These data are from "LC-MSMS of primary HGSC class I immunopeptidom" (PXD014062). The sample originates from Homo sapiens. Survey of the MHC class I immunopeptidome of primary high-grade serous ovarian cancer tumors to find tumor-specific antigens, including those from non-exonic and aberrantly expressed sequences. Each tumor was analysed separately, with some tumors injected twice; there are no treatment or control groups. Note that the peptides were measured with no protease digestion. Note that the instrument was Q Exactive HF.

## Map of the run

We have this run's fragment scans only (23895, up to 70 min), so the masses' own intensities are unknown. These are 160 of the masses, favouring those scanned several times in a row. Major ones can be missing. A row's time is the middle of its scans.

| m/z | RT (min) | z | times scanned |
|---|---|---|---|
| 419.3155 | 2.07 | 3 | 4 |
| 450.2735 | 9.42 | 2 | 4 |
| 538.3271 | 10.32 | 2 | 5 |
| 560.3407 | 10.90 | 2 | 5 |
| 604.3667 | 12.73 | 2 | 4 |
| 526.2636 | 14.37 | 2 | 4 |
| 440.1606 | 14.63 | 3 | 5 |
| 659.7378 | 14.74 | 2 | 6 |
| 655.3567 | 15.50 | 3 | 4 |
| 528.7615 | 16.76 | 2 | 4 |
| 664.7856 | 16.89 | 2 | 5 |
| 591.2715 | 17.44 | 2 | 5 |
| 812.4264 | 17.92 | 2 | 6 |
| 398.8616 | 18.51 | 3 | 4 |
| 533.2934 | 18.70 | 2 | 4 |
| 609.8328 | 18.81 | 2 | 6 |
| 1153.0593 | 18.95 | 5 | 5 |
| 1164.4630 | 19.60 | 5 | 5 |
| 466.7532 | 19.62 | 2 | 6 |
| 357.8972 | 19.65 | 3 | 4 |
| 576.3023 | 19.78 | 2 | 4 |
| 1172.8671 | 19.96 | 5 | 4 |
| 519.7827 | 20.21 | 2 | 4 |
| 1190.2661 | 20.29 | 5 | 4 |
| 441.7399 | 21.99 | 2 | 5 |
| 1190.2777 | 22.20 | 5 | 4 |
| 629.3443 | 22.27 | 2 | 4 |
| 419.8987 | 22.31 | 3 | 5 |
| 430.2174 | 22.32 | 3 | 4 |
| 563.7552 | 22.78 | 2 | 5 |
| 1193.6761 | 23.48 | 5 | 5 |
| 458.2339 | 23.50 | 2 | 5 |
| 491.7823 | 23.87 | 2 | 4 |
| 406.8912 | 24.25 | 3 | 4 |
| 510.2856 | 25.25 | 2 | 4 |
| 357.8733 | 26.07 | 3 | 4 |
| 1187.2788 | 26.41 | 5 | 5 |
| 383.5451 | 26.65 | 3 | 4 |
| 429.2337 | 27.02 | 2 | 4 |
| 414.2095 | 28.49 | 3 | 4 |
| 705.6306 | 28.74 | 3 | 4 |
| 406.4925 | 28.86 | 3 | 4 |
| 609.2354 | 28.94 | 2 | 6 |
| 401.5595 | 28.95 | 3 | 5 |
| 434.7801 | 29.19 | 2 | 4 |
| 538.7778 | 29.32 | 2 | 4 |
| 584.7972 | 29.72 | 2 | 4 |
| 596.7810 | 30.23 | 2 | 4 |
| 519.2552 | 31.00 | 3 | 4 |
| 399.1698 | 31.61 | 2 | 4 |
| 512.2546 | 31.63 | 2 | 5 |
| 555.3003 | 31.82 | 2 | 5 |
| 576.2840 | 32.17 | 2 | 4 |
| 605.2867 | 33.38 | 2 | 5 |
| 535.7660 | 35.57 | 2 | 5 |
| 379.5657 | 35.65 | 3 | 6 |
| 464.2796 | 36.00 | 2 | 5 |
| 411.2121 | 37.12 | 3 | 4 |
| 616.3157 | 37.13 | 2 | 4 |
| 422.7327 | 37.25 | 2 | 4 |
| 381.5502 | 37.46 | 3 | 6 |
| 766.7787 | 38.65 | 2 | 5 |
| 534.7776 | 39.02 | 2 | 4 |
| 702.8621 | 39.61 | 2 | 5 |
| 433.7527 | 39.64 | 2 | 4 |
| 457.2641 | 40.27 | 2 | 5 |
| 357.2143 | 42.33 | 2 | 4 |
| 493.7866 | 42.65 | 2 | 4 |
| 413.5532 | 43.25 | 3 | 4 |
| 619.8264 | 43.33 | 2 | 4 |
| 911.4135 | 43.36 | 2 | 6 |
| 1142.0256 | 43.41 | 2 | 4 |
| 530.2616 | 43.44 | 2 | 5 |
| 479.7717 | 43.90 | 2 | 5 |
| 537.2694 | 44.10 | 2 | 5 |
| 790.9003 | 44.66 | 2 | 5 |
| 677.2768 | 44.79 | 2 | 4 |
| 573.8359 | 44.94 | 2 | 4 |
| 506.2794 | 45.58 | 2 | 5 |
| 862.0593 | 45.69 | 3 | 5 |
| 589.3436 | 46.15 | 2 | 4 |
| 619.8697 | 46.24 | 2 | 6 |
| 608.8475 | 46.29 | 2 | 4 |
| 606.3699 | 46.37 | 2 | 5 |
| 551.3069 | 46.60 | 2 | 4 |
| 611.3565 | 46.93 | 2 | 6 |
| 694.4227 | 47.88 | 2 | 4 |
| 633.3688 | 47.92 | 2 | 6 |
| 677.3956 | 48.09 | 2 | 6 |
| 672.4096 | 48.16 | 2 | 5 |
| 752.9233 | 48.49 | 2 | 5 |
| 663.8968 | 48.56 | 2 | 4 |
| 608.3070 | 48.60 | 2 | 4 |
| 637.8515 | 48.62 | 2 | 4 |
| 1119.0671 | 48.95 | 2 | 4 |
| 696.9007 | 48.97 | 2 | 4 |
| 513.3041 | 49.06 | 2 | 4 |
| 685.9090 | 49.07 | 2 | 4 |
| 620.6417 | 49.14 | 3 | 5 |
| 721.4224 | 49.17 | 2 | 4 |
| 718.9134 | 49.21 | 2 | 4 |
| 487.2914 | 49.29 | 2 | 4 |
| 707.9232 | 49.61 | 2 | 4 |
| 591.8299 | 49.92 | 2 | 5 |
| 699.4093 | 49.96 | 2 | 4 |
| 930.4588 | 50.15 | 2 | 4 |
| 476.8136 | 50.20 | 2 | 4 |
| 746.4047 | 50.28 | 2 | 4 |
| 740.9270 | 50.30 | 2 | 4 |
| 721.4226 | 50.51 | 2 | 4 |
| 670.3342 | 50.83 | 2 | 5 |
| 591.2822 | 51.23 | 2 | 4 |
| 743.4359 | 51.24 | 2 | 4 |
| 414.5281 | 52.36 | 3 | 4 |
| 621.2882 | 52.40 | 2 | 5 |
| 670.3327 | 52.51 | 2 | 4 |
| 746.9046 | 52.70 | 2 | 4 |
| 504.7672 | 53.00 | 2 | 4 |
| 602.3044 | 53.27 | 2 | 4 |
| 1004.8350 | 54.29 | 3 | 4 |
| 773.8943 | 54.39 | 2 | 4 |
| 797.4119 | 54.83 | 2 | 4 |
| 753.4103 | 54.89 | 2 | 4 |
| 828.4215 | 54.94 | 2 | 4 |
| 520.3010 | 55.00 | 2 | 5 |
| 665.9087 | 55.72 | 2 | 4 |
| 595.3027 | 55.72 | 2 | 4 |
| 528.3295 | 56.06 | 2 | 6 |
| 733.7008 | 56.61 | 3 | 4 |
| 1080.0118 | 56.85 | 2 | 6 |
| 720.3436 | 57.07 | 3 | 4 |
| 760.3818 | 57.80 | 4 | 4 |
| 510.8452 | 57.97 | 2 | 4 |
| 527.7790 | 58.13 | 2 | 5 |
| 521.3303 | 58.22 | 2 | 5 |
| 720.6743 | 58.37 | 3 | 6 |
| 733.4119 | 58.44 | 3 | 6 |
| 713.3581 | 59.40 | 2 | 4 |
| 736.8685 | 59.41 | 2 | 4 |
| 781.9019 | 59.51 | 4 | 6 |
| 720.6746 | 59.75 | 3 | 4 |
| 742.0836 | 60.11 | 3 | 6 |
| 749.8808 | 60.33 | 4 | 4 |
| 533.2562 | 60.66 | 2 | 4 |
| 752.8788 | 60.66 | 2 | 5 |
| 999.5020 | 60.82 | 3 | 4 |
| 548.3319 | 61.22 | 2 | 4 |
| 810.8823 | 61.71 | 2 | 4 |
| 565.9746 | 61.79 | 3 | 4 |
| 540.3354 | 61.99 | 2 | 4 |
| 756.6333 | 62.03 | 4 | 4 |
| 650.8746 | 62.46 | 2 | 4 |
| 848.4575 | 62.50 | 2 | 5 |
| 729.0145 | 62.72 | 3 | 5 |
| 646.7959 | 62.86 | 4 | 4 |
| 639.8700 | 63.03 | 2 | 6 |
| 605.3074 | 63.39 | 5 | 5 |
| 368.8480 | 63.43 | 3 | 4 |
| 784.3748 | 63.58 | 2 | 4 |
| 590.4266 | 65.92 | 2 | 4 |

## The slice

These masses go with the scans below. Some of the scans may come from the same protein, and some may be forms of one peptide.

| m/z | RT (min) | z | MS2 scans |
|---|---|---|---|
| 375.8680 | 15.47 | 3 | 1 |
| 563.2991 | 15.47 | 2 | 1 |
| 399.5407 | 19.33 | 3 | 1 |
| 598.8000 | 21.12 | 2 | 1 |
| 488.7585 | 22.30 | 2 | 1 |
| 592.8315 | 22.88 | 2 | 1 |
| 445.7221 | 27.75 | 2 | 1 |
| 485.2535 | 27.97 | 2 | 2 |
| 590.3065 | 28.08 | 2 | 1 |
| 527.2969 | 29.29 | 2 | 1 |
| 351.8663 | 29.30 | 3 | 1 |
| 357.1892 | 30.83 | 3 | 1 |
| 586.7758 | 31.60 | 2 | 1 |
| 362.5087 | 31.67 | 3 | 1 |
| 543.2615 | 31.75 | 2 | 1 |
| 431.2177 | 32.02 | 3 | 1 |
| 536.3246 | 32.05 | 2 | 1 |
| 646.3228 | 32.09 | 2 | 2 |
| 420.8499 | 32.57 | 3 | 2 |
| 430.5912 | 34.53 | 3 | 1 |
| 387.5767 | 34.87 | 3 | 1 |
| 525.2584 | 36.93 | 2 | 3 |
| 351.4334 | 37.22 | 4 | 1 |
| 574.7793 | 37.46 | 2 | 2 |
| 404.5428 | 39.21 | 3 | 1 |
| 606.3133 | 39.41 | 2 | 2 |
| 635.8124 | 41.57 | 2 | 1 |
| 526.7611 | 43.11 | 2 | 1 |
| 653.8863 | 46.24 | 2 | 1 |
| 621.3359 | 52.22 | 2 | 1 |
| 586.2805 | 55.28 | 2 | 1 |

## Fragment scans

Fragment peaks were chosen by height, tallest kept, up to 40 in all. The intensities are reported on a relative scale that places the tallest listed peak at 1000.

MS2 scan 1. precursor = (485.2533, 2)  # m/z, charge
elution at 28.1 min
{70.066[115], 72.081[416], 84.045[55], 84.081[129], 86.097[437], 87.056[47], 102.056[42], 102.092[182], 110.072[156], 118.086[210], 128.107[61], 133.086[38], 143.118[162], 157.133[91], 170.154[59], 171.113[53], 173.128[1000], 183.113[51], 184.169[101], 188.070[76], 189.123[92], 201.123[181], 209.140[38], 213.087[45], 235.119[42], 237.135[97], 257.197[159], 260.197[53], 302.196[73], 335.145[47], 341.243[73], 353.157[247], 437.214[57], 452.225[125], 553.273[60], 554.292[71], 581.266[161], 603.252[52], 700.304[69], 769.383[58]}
Peak labels: 118.086 y1, 189.123 y2, 554.292 y5, 769.383 y7, 201.123 b2, 553.273 b5, 171.113 y2-H2O, 183.113 b2-H2O, 173.128 a2, 209.140 internal HV-CO, 237.135 internal HV, 335.145 internal SQH-H2O, 353.157 internal SQH, 437.214 internal HVEA, 452.225 internal SQHV, 72.081 imm. V, 84.045 imm. E-H2O, 86.097 imm. L/I, 102.056 imm. E, 110.072 imm. H
Best hit: SLSQHVEAV
Estimated confidence: 0.99
Protein: Cerebellar degeneration-related protein 2-like (CDR2L, Q86X02)

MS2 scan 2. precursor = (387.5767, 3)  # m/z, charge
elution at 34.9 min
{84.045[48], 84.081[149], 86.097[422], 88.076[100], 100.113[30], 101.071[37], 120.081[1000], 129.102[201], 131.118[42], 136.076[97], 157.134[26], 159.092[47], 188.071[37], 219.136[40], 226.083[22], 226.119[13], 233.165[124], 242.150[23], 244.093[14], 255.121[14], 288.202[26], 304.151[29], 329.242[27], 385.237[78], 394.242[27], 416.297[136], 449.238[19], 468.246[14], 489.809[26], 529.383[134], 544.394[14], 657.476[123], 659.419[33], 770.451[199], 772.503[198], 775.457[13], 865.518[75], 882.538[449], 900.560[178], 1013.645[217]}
Peak labels: 288.202 y2, 416.297 y3, 529.383 y4, 657.476 y5, 329.242 y5 2+, 772.503 y6, 900.560 y7, 1013.645 y8, 233.165 a2, 242.150 internal LQ, 244.093 internal QD, 84.045 imm. Q-NH3, 84.081 imm. K-NH3, 86.097 imm. L/I, 101.071 imm. Q, 120.081 imm. F
Best hit: FLQDKLKRL
Estimated confidence: 0.99
Protein: Periplakin (PPL, O60437)

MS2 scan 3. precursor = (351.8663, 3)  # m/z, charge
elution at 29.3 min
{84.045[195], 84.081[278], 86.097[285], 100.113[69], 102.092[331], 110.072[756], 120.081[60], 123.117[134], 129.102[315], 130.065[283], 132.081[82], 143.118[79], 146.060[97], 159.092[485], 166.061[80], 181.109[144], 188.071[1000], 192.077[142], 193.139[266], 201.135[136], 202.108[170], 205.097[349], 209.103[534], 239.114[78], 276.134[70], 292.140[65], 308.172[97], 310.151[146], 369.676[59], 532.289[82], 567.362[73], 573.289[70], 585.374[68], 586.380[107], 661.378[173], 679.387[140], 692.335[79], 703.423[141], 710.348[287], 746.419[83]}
Peak labels: 205.097 y1, 276.134 y2, 532.289 y4, 746.419 y6, 308.172 b3, 143.118 a2, 292.140 internal AHT-H2O, 310.151 internal AHT, 84.045 imm. Q-NH3, 84.081 imm. K-NH3, 86.097 imm. L/I, 110.072 imm. H, 159.092 imm. W
Best hit: VAHTIKQAW
Estimated confidence: 0.99
Protein: Major histocompatibility complex class I-related protein 1 (MR1, Q95460)

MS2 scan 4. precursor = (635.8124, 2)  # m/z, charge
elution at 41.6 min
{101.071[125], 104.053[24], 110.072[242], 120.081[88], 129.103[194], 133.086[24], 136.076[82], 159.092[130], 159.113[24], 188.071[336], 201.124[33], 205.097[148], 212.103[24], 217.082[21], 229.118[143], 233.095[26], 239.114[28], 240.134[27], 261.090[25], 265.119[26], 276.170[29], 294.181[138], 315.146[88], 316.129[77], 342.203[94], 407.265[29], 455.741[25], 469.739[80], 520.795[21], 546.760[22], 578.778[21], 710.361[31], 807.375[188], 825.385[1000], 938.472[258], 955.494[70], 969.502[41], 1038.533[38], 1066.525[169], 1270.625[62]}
Peak labels: 205.097 y1, 239.114 b2, 710.361 b6, 825.385 b7, 938.472 b8, 469.739 b8 2+, 1066.525 b9, 315.146 y2-H2O, 316.129 y2-NH3, 807.375 b7-H2O, 1038.533 a9, 1270.625 parent, 201.124 internal VE-CO, 229.118 internal VE, 101.071 imm. Q, 110.072 imm. H, 159.092 imm. W
Best hit: HTRSVEDLQW
Estimated confidence: 0.99
Protein: Glutamate-rich WD repeat-containing protein 1 (GRWD1, Q9BQ67)

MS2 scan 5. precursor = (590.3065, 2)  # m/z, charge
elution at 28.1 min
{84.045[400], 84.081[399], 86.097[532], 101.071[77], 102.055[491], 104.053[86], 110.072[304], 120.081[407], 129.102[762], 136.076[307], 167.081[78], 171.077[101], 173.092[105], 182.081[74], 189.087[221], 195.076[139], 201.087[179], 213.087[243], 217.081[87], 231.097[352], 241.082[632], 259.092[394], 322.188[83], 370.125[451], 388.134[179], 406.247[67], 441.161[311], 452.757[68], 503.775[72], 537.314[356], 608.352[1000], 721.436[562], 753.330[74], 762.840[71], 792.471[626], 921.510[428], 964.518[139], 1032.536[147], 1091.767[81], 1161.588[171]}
Peak labels: 322.188 y2, 537.314 y4, 608.352 y5, 721.436 y6, 792.471 y7, 921.510 y8, 259.092 b2, 388.134 b3, 1032.536 y9-H2O, 241.082 b2-H2O, 370.125 b3-H2O, 441.161 b4-H2O, 102.055 a1, 231.097 a2, 173.092 internal EA-CO, 201.087 internal EA, 84.045 imm. E-H2O, 84.081 imm. K-NH3, 86.097 imm. L/I, 120.081 imm. F
Best hit: EEEALASKRF
Estimated confidence: 0.99
Protein: Smoothelin (SMTN, P53814)

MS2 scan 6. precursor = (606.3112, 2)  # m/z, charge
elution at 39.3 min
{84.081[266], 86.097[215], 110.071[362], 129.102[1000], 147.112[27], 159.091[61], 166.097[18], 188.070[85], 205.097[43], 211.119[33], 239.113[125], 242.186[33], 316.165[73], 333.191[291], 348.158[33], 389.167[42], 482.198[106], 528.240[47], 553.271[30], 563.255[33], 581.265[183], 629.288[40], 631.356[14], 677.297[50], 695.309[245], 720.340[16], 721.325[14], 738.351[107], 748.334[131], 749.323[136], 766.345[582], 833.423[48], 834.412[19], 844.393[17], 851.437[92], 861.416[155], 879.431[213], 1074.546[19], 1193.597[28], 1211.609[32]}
Peak labels: 205.097 y1, 333.191 y2, 631.356 y5, 1074.546 y9, 239.113 b2, 482.198 b4, 581.265 b5, 695.309 b6, 348.158 b6 2+, 766.345 b7, 879.431 b8, 316.165 y2-NH3, 563.255 b5-H2O, 677.297 b6-H2O, 748.334 b7-H2O, 749.323 b7-NH3, 861.416 b8-H2O, 211.119 a2, 553.271 a5, 738.351 a7, 851.437 a8, 1211.609 parent, 242.186 internal IK, 84.081 imm. K-NH3, 86.097 imm. L/I, 110.071 imm. H, 159.091 imm. W
Best hit: HTNEVNAIKW
Estimated confidence: 0.99
Protein: F-box-like/WD repeat-containing protein TBL1XR1 (TBL1XR1, Q9BZK7) (or a close relative)

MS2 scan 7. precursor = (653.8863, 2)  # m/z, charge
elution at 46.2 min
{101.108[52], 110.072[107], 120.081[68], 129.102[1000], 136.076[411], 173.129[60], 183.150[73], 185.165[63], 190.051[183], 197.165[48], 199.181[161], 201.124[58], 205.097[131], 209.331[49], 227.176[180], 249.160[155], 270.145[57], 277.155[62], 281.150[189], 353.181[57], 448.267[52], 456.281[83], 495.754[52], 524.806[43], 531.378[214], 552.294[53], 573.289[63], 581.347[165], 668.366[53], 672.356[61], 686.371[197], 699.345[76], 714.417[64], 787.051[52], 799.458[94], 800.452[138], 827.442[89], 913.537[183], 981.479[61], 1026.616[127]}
Peak labels: 281.150 y2, 456.281 b4, 672.356 b6, 800.452 b7, 913.537 b8, 1026.616 b9, 448.267 b8-H2O 2+, 101.108 a1, 136.076 imm. Y
Best hit: KVLDSEKLLYV
Estimated confidence: 0.99
Protein: Periplakin (PPL, O60437)

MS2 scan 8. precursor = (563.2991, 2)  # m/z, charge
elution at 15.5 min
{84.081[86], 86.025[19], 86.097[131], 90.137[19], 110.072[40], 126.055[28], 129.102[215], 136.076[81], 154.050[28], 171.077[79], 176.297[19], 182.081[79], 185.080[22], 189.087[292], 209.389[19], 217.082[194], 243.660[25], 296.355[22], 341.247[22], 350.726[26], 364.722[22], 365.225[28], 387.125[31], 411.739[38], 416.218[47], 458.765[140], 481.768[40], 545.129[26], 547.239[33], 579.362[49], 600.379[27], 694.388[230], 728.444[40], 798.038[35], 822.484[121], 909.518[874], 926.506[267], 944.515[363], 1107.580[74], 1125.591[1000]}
Peak labels: 182.081 y1, 579.362 y4, 694.388 y5, 822.484 y6, 909.518 y7, 217.082 b2, 547.239 b5, 416.218 b7 2+, 944.515 b8, 926.506 b8-H2O, 189.087 a2, 1125.591 parent, 84.081 imm. K-NH3, 86.097 imm. L/I, 136.076 imm. Y
Best hit: SESKDRKLY
Estimated confidence: 0.99
Protein: Inositol hexakisphosphate kinase 1 (IP6K1, Q92551)

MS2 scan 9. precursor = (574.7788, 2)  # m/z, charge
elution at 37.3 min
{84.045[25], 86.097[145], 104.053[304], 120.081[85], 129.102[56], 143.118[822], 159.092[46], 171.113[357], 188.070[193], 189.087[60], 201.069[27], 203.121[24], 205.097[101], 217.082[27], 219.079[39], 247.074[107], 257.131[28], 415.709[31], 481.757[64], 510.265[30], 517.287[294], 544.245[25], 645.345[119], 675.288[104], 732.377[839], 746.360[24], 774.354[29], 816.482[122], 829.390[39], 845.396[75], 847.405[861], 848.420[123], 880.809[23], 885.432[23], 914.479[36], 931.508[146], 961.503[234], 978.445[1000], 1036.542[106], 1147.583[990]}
Peak labels: 205.097 y1, 517.287 y4, 645.345 y5, 732.377 y6, 847.405 y7, 978.445 y8, 171.113 b2, 845.396 b8, 829.390 y7-H2O, 143.118 a2, 219.079 internal MD-CO, 247.074 internal MD, 84.045 imm. Q-NH3, 104.053 imm. M, 159.092 imm. W
Best hit: AVMDSQGRVW
Estimated confidence: 0.99
Protein: Epidermal growth factor receptor kinase substrate 8-like protein 1 (EPS8L1, Q8TE68)

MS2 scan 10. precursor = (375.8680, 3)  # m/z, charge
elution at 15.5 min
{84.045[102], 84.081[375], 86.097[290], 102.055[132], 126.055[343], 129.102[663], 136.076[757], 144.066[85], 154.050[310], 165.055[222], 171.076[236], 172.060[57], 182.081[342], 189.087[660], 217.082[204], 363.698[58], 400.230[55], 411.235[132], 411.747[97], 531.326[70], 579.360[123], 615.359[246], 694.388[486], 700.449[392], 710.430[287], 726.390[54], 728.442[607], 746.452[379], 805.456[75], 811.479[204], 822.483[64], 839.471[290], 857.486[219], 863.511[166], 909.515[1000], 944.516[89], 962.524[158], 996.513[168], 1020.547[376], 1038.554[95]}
The same neutral mass as scan 8, at another charge and at about the same time. Recurring here: scan 8's b2, b8, y1, y4, y5, y6 and y7.
Peak labels: 182.081 y1, 579.360 y4, 694.388 y5, 822.483 y6, 411.747 y6 2+, 909.515 y7, 1038.554 y8, 217.082 b2, 944.516 b8, 805.456 y6-NH3, 1020.547 y8-H2O, 189.087 a2, 400.230 internal KDR, 84.045 imm. E-H2O, 84.081 imm. K-NH3, 86.097 imm. L/I, 102.055 imm. E, 136.076 imm. Y
Best hit: SESKDRKLY
Estimated confidence: 0.99
Protein: Inositol hexakisphosphate kinase 1 (IP6K1, Q92551)

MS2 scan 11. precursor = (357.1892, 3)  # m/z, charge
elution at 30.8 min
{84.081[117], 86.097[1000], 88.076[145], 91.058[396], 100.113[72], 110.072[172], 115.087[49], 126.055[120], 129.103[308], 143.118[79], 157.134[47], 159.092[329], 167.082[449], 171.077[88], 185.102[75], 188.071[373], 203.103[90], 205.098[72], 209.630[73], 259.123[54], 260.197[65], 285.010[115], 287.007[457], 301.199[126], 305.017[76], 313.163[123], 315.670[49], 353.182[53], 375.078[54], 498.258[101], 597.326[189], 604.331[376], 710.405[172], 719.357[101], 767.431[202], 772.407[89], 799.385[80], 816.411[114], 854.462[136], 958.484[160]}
Peak labels: 205.098 y1, 498.258 y3, 597.326 y4, 710.405 y5, 767.431 y6, 854.462 y7, 86.097 imm. L/I, 110.072 imm. H, 159.092 imm. W
Best hit: QSSGLVRHW
Estimated confidence: 0.99
Protein: Zinc finger protein with KRAB and SCAN domains 8 (ZKSCAN8, Q15776)

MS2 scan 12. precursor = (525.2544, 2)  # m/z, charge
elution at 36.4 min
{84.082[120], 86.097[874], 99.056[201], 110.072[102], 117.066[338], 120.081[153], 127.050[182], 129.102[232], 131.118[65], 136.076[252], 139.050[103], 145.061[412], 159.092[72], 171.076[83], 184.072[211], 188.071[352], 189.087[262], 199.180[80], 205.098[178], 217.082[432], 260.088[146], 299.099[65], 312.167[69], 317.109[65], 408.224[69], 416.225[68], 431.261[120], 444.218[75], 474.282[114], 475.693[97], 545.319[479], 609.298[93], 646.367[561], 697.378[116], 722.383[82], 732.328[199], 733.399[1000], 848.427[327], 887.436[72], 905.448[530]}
Peak labels: 205.098 y1, 474.282 y3, 545.319 y4, 646.367 y5, 733.399 y6, 848.427 y7, 905.448 y8, 145.061 b2, 317.109 b4, 732.328 b8, 887.436 y8-H2O, 444.218 y8-H2O 2+, 127.050 b2-H2O, 184.072 b3-H2O, 299.099 b4-H2O, 117.066 a2, 171.076 internal ST-H2O, 189.087 internal ST, 260.088 internal SGD, 416.225 internal STAR, 86.097 imm. L/I, 159.092 imm. W
Best hit: GSGDSTARIW
Estimated confidence: 0.99
Protein: F-box-like/WD repeat-containing protein TBL1XR1 (TBL1XR1, Q9BZK7) (or a close relative)

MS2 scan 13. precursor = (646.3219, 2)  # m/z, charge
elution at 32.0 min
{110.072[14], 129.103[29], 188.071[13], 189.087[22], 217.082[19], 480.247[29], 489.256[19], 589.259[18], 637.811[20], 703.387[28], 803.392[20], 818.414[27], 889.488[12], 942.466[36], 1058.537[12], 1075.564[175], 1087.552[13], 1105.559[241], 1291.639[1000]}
Peak labels: 489.256 y3, 703.387 y5, 818.414 y6, 1075.564 y8, 217.082 b2, 589.259 b5, 803.392 b7, 480.247 b8 2+, 1087.552 b9, 1058.537 y8-NH3, 942.466 b8-NH3, 189.087 a2, 637.811 parent-NH3 2+, 1291.639 parent
Best hit: SETRDTLRQW
Estimated confidence: 0.99
Protein: Ras and Rab interactor 2 (RIN2, Q8WYP3)

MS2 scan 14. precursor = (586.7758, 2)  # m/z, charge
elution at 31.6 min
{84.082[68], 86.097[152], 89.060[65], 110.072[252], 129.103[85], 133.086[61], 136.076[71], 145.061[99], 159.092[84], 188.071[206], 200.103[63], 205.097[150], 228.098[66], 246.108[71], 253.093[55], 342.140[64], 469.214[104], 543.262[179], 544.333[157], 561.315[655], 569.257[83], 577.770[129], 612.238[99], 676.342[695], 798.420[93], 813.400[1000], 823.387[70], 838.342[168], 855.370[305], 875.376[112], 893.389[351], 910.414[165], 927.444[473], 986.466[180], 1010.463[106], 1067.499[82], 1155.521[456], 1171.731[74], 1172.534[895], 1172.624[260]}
Peak labels: 205.097 y1, 561.315 y4, 676.342 y5, 813.400 y6, 927.444 y7, 543.262 y9 2+, 145.061 b2, 246.108 b3, 612.238 b6, 855.370 b8, 910.414 y7-NH3, 1067.499 y9-H2O, 228.098 b3-H2O, 342.140 b4-H2O, 838.342 b8-NH3, 577.770 parent-H2O 2+, 253.093 internal HD, 86.097 imm. L/I, 110.072 imm. H, 159.092 imm. W
Best hit: SGTNHDSRLW
Estimated confidence: 0.99
Protein: Periplakin (PPL, O60437)

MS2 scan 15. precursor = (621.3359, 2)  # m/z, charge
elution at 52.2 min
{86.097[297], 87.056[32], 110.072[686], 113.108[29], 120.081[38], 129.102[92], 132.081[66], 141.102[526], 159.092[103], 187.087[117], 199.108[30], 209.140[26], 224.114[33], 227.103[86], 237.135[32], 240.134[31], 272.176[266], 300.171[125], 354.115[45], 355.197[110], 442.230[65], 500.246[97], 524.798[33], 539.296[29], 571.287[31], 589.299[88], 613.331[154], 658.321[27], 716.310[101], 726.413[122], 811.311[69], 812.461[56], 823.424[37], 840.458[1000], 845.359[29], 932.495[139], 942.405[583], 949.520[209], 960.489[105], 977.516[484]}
Peak labels: 500.246 b4, 613.331 b5, 726.413 b6, 840.458 b7, 977.516 b8, 355.197 b6-NH3 2+, 823.424 b7-NH3, 960.489 b8-NH3, 812.461 a7, 949.520 a8, 209.140 internal HV-CO, 237.135 internal HV, 86.097 imm. L/I, 87.056 imm. N, 110.072 imm. H, 120.081 imm. F
Best hit: REVDILNHVF
Estimated confidence: 0.99
Protein: Epidermal growth factor receptor kinase substrate 8-like protein 1 (EPS8L1, Q8TE68)

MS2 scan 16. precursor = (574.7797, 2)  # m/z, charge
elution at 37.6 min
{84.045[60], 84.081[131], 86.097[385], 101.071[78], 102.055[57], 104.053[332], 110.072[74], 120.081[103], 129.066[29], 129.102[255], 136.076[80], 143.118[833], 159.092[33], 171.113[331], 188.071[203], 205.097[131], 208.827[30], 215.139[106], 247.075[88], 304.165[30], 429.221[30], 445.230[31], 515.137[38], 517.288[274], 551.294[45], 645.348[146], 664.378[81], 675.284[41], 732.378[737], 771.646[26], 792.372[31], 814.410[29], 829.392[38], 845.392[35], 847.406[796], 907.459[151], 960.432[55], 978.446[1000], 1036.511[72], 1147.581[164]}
The same precursor as scan 9 and at about the same time. Shared peaks include that scan's b2, b8, y1, y4, y5, y6, y7 and y8.
Peak labels: 205.097 y1, 304.165 y2, 517.288 y4, 645.348 y5, 732.378 y6, 847.406 y7, 978.446 y8, 171.113 b2, 845.392 b8, 829.392 y7-H2O, 960.432 y8-H2O, 143.118 a2, 247.075 internal MD, 429.221 internal SQGR, 84.045 imm. Q-NH3, 101.071 imm. Q, 104.053 imm. M, 159.092 imm. W
Best hit: AVMDSQGRVW
Estimated confidence: 0.99
Protein: Epidermal growth factor receptor kinase substrate 8-like protein 1 (EPS8L1, Q8TE68)

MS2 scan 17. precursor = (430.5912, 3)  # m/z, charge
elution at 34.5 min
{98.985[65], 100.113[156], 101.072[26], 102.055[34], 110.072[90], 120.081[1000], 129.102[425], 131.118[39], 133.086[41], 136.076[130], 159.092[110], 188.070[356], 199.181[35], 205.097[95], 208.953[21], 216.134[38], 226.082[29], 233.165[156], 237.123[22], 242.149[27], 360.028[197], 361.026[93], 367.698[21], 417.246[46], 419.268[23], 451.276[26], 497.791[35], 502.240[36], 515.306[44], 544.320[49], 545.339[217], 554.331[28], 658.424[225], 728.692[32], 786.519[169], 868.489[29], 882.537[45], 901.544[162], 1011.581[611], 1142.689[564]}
Against scan 2, this peptide measures about 129.04 Da heavier. Shifted by that mass: scan 2's y2 to 417.246 (y3 here), y3 to 545.339 (y4 here), y4 to 658.424 (y5 here), y5 to 786.519 (y6 here), y6 to 901.544 (y7 here).
Peak labels: 417.246 y3, 545.339 y4, 658.424 y5, 786.519 y6, 901.544 y7, 451.276 y7 2+, 233.165 a2, 242.149 internal LQ, 101.072 imm. Q, 102.055 imm. E, 120.081 imm. F
Best hit: FLQDKLKRLE
Estimated confidence: 0.99
Protein: Periplakin (PPL, O60437)

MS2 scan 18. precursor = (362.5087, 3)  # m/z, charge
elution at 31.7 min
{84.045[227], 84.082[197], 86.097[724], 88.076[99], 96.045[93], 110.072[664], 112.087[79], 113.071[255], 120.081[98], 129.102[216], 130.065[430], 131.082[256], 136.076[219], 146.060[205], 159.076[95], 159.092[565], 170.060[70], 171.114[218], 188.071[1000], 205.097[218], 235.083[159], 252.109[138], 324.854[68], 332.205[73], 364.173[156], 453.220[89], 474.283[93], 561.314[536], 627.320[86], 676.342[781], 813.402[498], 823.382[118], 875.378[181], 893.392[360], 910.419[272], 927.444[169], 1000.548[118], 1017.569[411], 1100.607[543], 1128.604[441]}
Against scan 14, this peptide measures about 87.03 Da lighter. Recurring here: that scan's y1, y4, y5, y6 and y7. Shifted by that mass: scan 14's b3 to 159.076 (b2 here).
Peak labels: 205.097 y1, 474.283 y3, 561.314 y4, 676.342 y5, 813.402 y6, 927.444 y7, 159.076 b2, 910.419 y7-NH3, 131.082 a2, 252.109 internal NH, 86.097 imm. L/I, 110.072 imm. H, 112.087 imm. R-NH3, 159.092 imm. W
Best hit: GTNHDSRLW
Estimated confidence: 0.99
Protein: Periplakin (PPL, O60437)

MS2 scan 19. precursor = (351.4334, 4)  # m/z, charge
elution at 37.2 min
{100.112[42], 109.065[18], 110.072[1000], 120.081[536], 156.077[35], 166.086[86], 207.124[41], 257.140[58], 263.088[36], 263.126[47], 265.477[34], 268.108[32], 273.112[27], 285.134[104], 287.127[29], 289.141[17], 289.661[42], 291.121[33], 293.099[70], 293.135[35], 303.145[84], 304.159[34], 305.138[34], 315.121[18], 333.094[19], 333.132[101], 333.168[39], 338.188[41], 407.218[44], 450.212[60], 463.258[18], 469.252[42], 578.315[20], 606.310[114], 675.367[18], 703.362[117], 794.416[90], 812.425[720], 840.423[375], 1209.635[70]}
Peak labels: 166.086 y1, 303.145 y2, 450.212 y3, 606.310 b5, 703.362 b6, 840.423 b7, 285.134 y2-H2O, 578.315 a5, 675.367 a6, 812.425 a7, 469.252 internal SRPQ, 110.072 imm. H, 120.081 imm. F
Best hit: HSRPQPHIFHF
Estimated confidence: 0.99
Protein: Ras and Rab interactor 2 (RIN2, Q8WYP3)

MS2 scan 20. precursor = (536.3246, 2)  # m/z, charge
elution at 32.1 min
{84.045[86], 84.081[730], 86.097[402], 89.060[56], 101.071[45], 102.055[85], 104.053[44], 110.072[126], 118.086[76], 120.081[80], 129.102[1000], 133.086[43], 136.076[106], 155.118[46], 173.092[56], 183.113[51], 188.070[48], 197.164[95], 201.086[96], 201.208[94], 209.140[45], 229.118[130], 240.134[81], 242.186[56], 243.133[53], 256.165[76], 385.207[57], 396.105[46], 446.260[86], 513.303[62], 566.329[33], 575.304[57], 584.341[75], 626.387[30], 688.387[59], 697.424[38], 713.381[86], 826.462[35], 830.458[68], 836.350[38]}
Peak labels: 118.086 y1, 446.260 y4, 575.304 y5, 688.387 y6, 830.458 y8, 242.186 b2, 626.387 b6, 229.118 y2-H2O, 256.165 internal LAA, 385.207 internal AALE, 84.045 imm. E-H2O, 84.081 imm. K-NH3, 86.097 imm. L/I, 102.055 imm. E
Best hit: KLAALEKAEV
Estimated confidence: 0.98
Protein: Periplakin (PPL, O60437)

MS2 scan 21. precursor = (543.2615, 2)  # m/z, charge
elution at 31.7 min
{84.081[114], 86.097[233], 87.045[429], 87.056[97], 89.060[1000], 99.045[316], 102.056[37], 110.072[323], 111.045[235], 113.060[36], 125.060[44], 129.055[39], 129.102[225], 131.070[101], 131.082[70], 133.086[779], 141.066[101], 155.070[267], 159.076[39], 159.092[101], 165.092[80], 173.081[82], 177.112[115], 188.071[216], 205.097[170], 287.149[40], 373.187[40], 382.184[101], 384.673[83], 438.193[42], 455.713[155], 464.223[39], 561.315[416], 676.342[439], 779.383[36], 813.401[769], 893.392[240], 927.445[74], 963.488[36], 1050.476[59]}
The same neutral mass as scan 18, in a different charge state and at about the same time. The peaks in common include scan 18's b2, y1, y4, y5, y6 and y7.
Peak labels: 205.097 y1, 561.315 y4, 676.342 y5, 813.401 y6, 927.445 y7, 464.223 y7 2+, 159.076 b2, 384.673 b7 2+, 455.713 y7-NH3 2+, 141.066 b2-H2O, 131.082 a2, 86.097 imm. L/I, 87.056 imm. N, 110.072 imm. H, 159.092 imm. W
Best hit: GTNHDSRLW
Estimated confidence: 0.99
Protein: Periplakin (PPL, O60437)

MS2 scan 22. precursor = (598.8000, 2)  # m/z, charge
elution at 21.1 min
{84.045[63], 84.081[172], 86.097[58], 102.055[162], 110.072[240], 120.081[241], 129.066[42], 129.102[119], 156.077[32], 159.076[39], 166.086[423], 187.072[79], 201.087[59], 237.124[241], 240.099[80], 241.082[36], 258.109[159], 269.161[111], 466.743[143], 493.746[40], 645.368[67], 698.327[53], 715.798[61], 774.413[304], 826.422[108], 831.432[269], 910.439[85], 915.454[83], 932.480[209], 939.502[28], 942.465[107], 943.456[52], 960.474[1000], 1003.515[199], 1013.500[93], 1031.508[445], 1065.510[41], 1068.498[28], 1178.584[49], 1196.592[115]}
Peak labels: 166.086 y1, 237.124 y2, 1068.498 y10, 645.368 b6, 774.413 b7, 831.432 b8, 960.474 b9, 1031.508 b10, 942.465 b9-H2O, 943.456 b9-NH3, 1013.500 b10-H2O, 932.480 a9, 1003.515 a10, 1196.592 parent, 159.076 internal EG-CO, 187.072 internal EG, 201.087 internal AE, 240.099 internal AEG-H2O, 258.109 internal AEG, 84.045 imm. E-H2O, 84.081 imm. K-NH3, 102.055 imm. E, 120.081 imm. F
Best hit: KTRSTAEGEAF
Estimated confidence: 0.99
Protein: Periplakin (PPL, O60437)

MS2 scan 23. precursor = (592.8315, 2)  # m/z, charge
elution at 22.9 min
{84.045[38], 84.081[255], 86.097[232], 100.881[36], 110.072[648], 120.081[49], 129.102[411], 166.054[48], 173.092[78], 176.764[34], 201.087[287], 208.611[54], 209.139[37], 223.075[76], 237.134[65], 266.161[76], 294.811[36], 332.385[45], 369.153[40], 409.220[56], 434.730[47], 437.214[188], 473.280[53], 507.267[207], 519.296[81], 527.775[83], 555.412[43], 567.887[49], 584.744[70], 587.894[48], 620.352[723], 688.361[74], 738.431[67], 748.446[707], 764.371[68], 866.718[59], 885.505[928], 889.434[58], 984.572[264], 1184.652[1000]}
Peak labels: 507.267 y4, 620.352 y5, 748.446 y6, 885.505 y7, 984.572 y8, 201.087 b2, 437.214 b4, 173.092 a2, 409.220 a4, 1184.652 parent, 209.139 internal VH-CO, 237.134 internal VH, 266.161 internal HK, 84.045 imm. E-H2O, 84.081 imm. K-NH3, 86.097 imm. L/I, 110.072 imm. H, 120.081 imm. F
Best hit: AEVHKLGQRF
Estimated confidence: 0.99
Protein: Periplakin (PPL, O60437)

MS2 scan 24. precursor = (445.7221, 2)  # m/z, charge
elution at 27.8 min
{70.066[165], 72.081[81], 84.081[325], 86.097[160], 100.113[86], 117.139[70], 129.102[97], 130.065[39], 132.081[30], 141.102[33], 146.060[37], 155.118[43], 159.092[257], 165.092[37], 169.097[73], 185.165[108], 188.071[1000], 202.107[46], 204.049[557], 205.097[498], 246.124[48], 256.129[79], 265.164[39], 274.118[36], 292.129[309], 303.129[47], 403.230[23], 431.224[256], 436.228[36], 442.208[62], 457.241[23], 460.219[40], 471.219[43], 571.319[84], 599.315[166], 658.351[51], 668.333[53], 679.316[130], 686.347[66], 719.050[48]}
Peak labels: 205.097 y1, 292.129 y2, 460.219 y4, 431.224 b5, 599.315 b7, 686.347 b8, 274.118 y2-H2O, 442.208 y4-H2O, 256.129 b6-NH3 2+, 668.333 b8-H2O, 403.230 a5, 571.319 a7, 658.351 a8, 303.129 internal SSGA, 70.066 imm. P, 84.081 imm. K-NH3, 159.092 imm. W
Best hit: KSSGAPASW
Estimated confidence: 0.90
Protein: Probable ATP-dependent RNA helicase DHX40 (DHX40, Q8IX18)

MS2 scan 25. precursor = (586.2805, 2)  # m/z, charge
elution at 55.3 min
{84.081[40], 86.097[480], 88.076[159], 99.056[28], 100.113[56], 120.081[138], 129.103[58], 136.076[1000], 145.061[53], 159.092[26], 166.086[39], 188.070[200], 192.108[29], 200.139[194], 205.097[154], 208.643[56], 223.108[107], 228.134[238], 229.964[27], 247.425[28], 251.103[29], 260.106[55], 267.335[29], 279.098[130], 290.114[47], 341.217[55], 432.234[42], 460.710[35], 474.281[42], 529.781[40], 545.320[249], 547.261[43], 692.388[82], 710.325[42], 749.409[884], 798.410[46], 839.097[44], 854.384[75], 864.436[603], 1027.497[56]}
Peak labels: 205.097 y1, 474.281 y3, 545.320 y4, 692.388 y5, 749.409 y6, 864.436 y7, 1027.497 y8, 145.061 b2, 854.384 b8, 290.114 b3-H2O, 223.108 internal SY-CO, 251.103 internal SY, 279.098 internal YD, 432.234 internal GFAR, 86.097 imm. L/I, 120.081 imm. F, 136.076 imm. Y, 159.092 imm. W
Best hit: GSYDGFARIW
Estimated confidence: 0.99
Protein: F-box-like/WD repeat-containing protein TBL1XR1 (TBL1XR1, Q9BZK7) (or a close relative)

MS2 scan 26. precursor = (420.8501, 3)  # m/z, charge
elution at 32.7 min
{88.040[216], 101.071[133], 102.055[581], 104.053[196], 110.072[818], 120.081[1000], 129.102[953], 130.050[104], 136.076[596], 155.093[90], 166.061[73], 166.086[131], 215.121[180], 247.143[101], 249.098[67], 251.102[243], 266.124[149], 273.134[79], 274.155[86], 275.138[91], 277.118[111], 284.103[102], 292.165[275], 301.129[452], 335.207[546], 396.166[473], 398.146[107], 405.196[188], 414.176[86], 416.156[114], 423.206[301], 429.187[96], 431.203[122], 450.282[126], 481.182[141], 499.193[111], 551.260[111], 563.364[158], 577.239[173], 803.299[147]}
Peak labels: 166.086 y1, 431.203 y3, 292.165 b2, 423.206 b3, 277.118 y2-NH3, 414.176 y3-NH3, 577.239 y4-NH3, 274.155 b2-H2O, 275.138 b2-NH3, 405.196 b3-H2O, 266.124 internal HQ, 273.134 internal YH-CO, 301.129 internal YH, 416.156 internal DYH, 429.187 internal YHQ, 88.040 imm. D, 101.071 imm. Q, 102.055 imm. E, 104.053 imm. M, 110.072 imm. H, 120.081 imm. F, 136.076 imm. Y
Best hit: KYMEDYHQF
Estimated confidence: 0.99
Protein: Periplakin (PPL, O60437)

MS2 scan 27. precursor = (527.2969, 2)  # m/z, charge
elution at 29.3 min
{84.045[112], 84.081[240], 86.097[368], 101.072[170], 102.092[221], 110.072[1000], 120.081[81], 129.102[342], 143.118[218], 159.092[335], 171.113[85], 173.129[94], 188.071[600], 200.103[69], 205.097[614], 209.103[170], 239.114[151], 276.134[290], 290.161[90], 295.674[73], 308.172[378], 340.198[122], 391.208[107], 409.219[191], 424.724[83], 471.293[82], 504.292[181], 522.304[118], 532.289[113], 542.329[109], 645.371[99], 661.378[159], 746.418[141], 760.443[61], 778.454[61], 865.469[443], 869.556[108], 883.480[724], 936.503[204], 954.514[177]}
Same neutral mass as scan 3, in a different charge state and at about the same time. Shared peaks include scan 3's b3, y1, y2, y4 and y6.
Peak labels: 205.097 y1, 276.134 y2, 532.289 y4, 645.371 y5, 746.418 y6, 883.480 y7, 954.514 y8, 171.113 b2, 308.172 b3, 409.219 b4, 522.304 b5, 778.454 b7, 865.469 y7-H2O, 936.503 y8-H2O, 290.161 b3-H2O, 391.208 b4-H2O, 504.292 b5-H2O, 760.443 b7-H2O, 143.118 a2, 200.103 internal QA, 209.103 internal AH, 239.114 internal HT, 471.293 internal TIKQ, 84.045 imm. Q-NH3, 84.081 imm. K-NH3, 86.097 imm. L/I, 101.072 imm. Q, 110.072 imm. H, 159.092 imm. W
Best hit: VAHTIKQAW
Estimated confidence: 0.99
Protein: Major histocompatibility complex class I-related protein 1 (MR1, Q95460)

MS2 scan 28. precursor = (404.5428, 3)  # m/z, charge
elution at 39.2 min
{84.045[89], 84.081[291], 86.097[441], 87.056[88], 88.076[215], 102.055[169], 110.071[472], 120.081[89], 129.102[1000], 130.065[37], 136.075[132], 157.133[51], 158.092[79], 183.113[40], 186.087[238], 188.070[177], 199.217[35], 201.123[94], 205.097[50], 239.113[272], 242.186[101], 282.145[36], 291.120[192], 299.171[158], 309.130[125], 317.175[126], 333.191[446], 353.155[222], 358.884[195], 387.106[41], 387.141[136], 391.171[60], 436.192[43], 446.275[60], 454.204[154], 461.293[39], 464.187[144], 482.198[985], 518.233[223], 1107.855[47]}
Same neutral mass as scan 6, at another charge and at about the same time. Recurring here: that scan's b2, b4, y1 and y2.
Peak labels: 205.097 y1, 333.191 y2, 446.275 y3, 239.113 b2, 353.155 b3, 482.198 b4, 464.187 b4-H2O, 454.204 a4, 158.092 internal NA-CO, 186.087 internal NA, 242.186 internal IK, 299.171 internal NAI, 84.045 imm. E-H2O, 84.081 imm. K-NH3, 86.097 imm. L/I, 87.056 imm. N, 102.055 imm. E, 110.071 imm. H
Best hit: HTNEVNAIKW
Estimated confidence: 0.99
Protein: F-box-like/WD repeat-containing protein TBL1XR1 (TBL1XR1, Q9BZK7) (or a close relative)

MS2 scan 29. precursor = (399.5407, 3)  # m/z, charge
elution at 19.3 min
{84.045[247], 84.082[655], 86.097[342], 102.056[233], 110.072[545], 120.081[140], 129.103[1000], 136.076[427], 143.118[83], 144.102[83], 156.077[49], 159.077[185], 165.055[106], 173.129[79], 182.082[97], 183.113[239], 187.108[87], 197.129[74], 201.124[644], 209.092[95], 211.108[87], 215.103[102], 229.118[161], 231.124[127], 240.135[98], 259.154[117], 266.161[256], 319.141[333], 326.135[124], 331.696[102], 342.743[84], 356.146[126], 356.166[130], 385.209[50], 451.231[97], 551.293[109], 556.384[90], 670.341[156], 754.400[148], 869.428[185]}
Peak labels: 182.082 y1, 319.141 y2, 754.400 y6, 869.428 y7, 229.118 b2, 211.108 b2-H2O, 201.124 a2, 385.209 internal VDAV, 84.045 imm. E-H2O, 84.082 imm. K-NH3, 102.056 imm. E, 110.072 imm. H, 136.076 imm. Y
Best hit: VEVDAVHKHY
Estimated confidence: 0.99
Protein: Adhesion G-protein coupled receptor G1 (ADGRG1, Q9Y653)

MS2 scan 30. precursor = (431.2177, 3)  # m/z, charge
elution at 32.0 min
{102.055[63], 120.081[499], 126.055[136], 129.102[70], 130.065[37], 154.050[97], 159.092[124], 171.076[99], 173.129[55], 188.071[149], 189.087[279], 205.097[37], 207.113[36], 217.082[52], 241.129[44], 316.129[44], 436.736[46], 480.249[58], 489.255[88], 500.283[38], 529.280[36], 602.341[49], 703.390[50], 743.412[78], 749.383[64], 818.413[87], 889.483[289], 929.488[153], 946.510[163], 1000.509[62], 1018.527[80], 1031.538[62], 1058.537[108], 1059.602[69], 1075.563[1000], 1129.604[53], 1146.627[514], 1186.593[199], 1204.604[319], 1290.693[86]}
The same neutral mass as scan 13, in a different charge state and at about the same time. The peaks in common include that scan's b2, b8 2+, y3, y5, y6 and y8.
Peak labels: 205.097 y1, 489.255 y3, 602.341 y4, 703.390 y5, 818.413 y6, 1075.563 y8, 1204.604 y9, 217.082 b2, 480.249 b8 2+, 316.129 y2-NH3, 1058.537 y8-NH3, 529.280 y8-H2O 2+, 1186.593 y9-H2O, 189.087 a2, 102.055 imm. E, 159.092 imm. W
Best hit: SETRDTLRQW
Estimated confidence: 0.99
Protein: Ras and Rab interactor 2 (RIN2, Q8WYP3)

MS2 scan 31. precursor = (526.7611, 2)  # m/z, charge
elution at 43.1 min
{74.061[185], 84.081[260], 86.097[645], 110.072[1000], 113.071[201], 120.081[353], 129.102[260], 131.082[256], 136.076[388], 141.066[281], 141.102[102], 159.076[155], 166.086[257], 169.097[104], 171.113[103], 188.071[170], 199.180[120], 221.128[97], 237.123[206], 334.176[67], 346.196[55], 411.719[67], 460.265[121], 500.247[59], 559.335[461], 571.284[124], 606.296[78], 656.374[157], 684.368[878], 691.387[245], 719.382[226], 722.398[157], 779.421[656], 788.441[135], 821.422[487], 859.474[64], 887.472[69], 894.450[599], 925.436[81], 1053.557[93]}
Peak labels: 460.265 y3, 559.335 y4, 722.398 y5, 779.421 y6, 894.450 y7, 159.076 b2, 141.066 b2-H2O, 131.082 a2, 74.061 imm. T, 136.076 imm. Y
Best hit: GTDGYVRVW
Estimated confidence: 0.99
Protein: Guanine nucleotide-exchange factor SEC12 (PREB, Q9HCU5)

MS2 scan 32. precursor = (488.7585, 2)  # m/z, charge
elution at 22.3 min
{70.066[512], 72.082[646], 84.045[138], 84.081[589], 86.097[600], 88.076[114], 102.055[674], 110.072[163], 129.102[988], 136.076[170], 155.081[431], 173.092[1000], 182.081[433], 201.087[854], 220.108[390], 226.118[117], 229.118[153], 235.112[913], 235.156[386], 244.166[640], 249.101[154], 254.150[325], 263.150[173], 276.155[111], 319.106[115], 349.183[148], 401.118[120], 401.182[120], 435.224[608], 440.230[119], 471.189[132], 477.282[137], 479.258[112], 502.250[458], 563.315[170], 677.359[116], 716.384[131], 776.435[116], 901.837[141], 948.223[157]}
Peak labels: 182.081 y1, 435.224 y4, 563.315 y5, 677.359 y6, 776.435 y7, 201.087 b2, 173.092 a2, 254.150 internal PGV, 70.066 imm. P, 72.082 imm. V, 84.045 imm. E-H2O, 84.081 imm. K-NH3, 102.055 imm. E, 136.076 imm. Y
Best hit: AEVNKPGVY
Estimated confidence: 0.99
Protein: Transmembrane protease serine 3 (TMPRSS3, P57727)

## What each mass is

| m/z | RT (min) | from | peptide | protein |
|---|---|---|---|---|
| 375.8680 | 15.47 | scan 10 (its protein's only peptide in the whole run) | SESKDRKLY | IP6K1 (rests on one peptide) |
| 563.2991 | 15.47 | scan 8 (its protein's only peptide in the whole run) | SESKDRKLY | IP6K1 (rests on one peptide) |
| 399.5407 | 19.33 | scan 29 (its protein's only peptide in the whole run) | VEVDAVHKHY | ADGRG1 (rests on one peptide) |
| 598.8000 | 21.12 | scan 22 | KTRSTAEGEAF | PPL |
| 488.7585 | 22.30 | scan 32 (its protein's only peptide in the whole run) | AEVNKPGVY | TMPRSS3 (rests on one peptide) |
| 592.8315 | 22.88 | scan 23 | AEVHKLGQRF | PPL |
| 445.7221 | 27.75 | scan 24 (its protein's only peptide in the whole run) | KSSGAPASW | DHX40 (rests on one peptide) |
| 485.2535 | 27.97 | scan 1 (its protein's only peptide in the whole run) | SLSQHVEAV | CDR2L (rests on one peptide) |
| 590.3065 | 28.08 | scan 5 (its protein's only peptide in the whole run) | EEEALASKRF | SMTN (rests on one peptide) |
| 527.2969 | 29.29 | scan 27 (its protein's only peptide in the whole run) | VAHTIKQAW | MR1 (rests on one peptide) |
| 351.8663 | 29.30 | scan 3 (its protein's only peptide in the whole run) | VAHTIKQAW | MR1 (rests on one peptide) |
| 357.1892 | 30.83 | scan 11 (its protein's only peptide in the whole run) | QSSGLVRHW | ZKSCAN8 (rests on one peptide) |
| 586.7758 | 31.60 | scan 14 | SGTNHDSRLW | PPL |
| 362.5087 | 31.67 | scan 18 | GTNHDSRLW | PPL |
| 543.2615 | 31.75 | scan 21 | GTNHDSRLW | PPL |
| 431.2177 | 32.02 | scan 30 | SETRDTLRQW | RIN2 |
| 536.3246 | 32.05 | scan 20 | KLAALEKAEV | PPL |
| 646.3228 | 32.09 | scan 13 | SETRDTLRQW | RIN2 |
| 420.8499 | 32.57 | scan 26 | KYMEDYHQF | PPL |
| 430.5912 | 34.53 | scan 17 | FLQDKLKRLE | PPL |
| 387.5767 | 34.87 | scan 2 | FLQDKLKRL | PPL |
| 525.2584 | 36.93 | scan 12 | GSGDSTARIW | TBL1XR1 (or a close relative) |
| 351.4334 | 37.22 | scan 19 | HSRPQPHIFHF | RIN2 |
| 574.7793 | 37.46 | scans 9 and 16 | AVMDSQGRVW | EPS8L1 |
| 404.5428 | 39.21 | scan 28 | HTNEVNAIKW | TBL1XR1 (or a close relative) |
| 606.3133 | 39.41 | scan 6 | HTNEVNAIKW | TBL1XR1 (or a close relative) |
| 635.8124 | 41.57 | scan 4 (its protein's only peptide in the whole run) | HTRSVEDLQW | GRWD1 (rests on one peptide) |
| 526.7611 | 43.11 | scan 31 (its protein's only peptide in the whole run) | GTDGYVRVW | PREB (rests on one peptide) |
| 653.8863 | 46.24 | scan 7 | KVLDSEKLLYV | PPL |
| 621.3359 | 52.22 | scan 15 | REVDILNHVF | EPS8L1 |
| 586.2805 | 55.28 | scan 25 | GSYDGFARIW | TBL1XR1 (or a close relative) |

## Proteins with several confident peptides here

- Scans 2, 7, 14, 17, 18, 20, 21, 22, 23 and 26: 9 peptides of Periplakin (PPL, O60437). These scans cover residues 74-84, 317-325, 563-573, 702-711, 1093-1102, 1486-1495 and 1604-1613 of its 1756 residues.
- Scans 6, 12, 25 and 28: 3 peptides of F-box-like/WD repeat-containing protein TBL1XR1 (TBL1XR1, Q9BZK7). These scans cover residues 187-196, 243-252 and 348-357 of its 514 residues. Each could also come from a close relative.
- Scans 9, 15 and 16: 2 peptides of Epidermal growth factor receptor kinase substrate 8-like protein 1 (EPS8L1, Q8TE68). These scans cover residues 63-72 and 256-265 of its 723 residues.
- Scans 13, 19 and 30: 2 peptides of Ras and Rab interactor 2 (RIN2, Q8WYP3). These scans cover residues 762-771 and 861-871 of its 895 residues.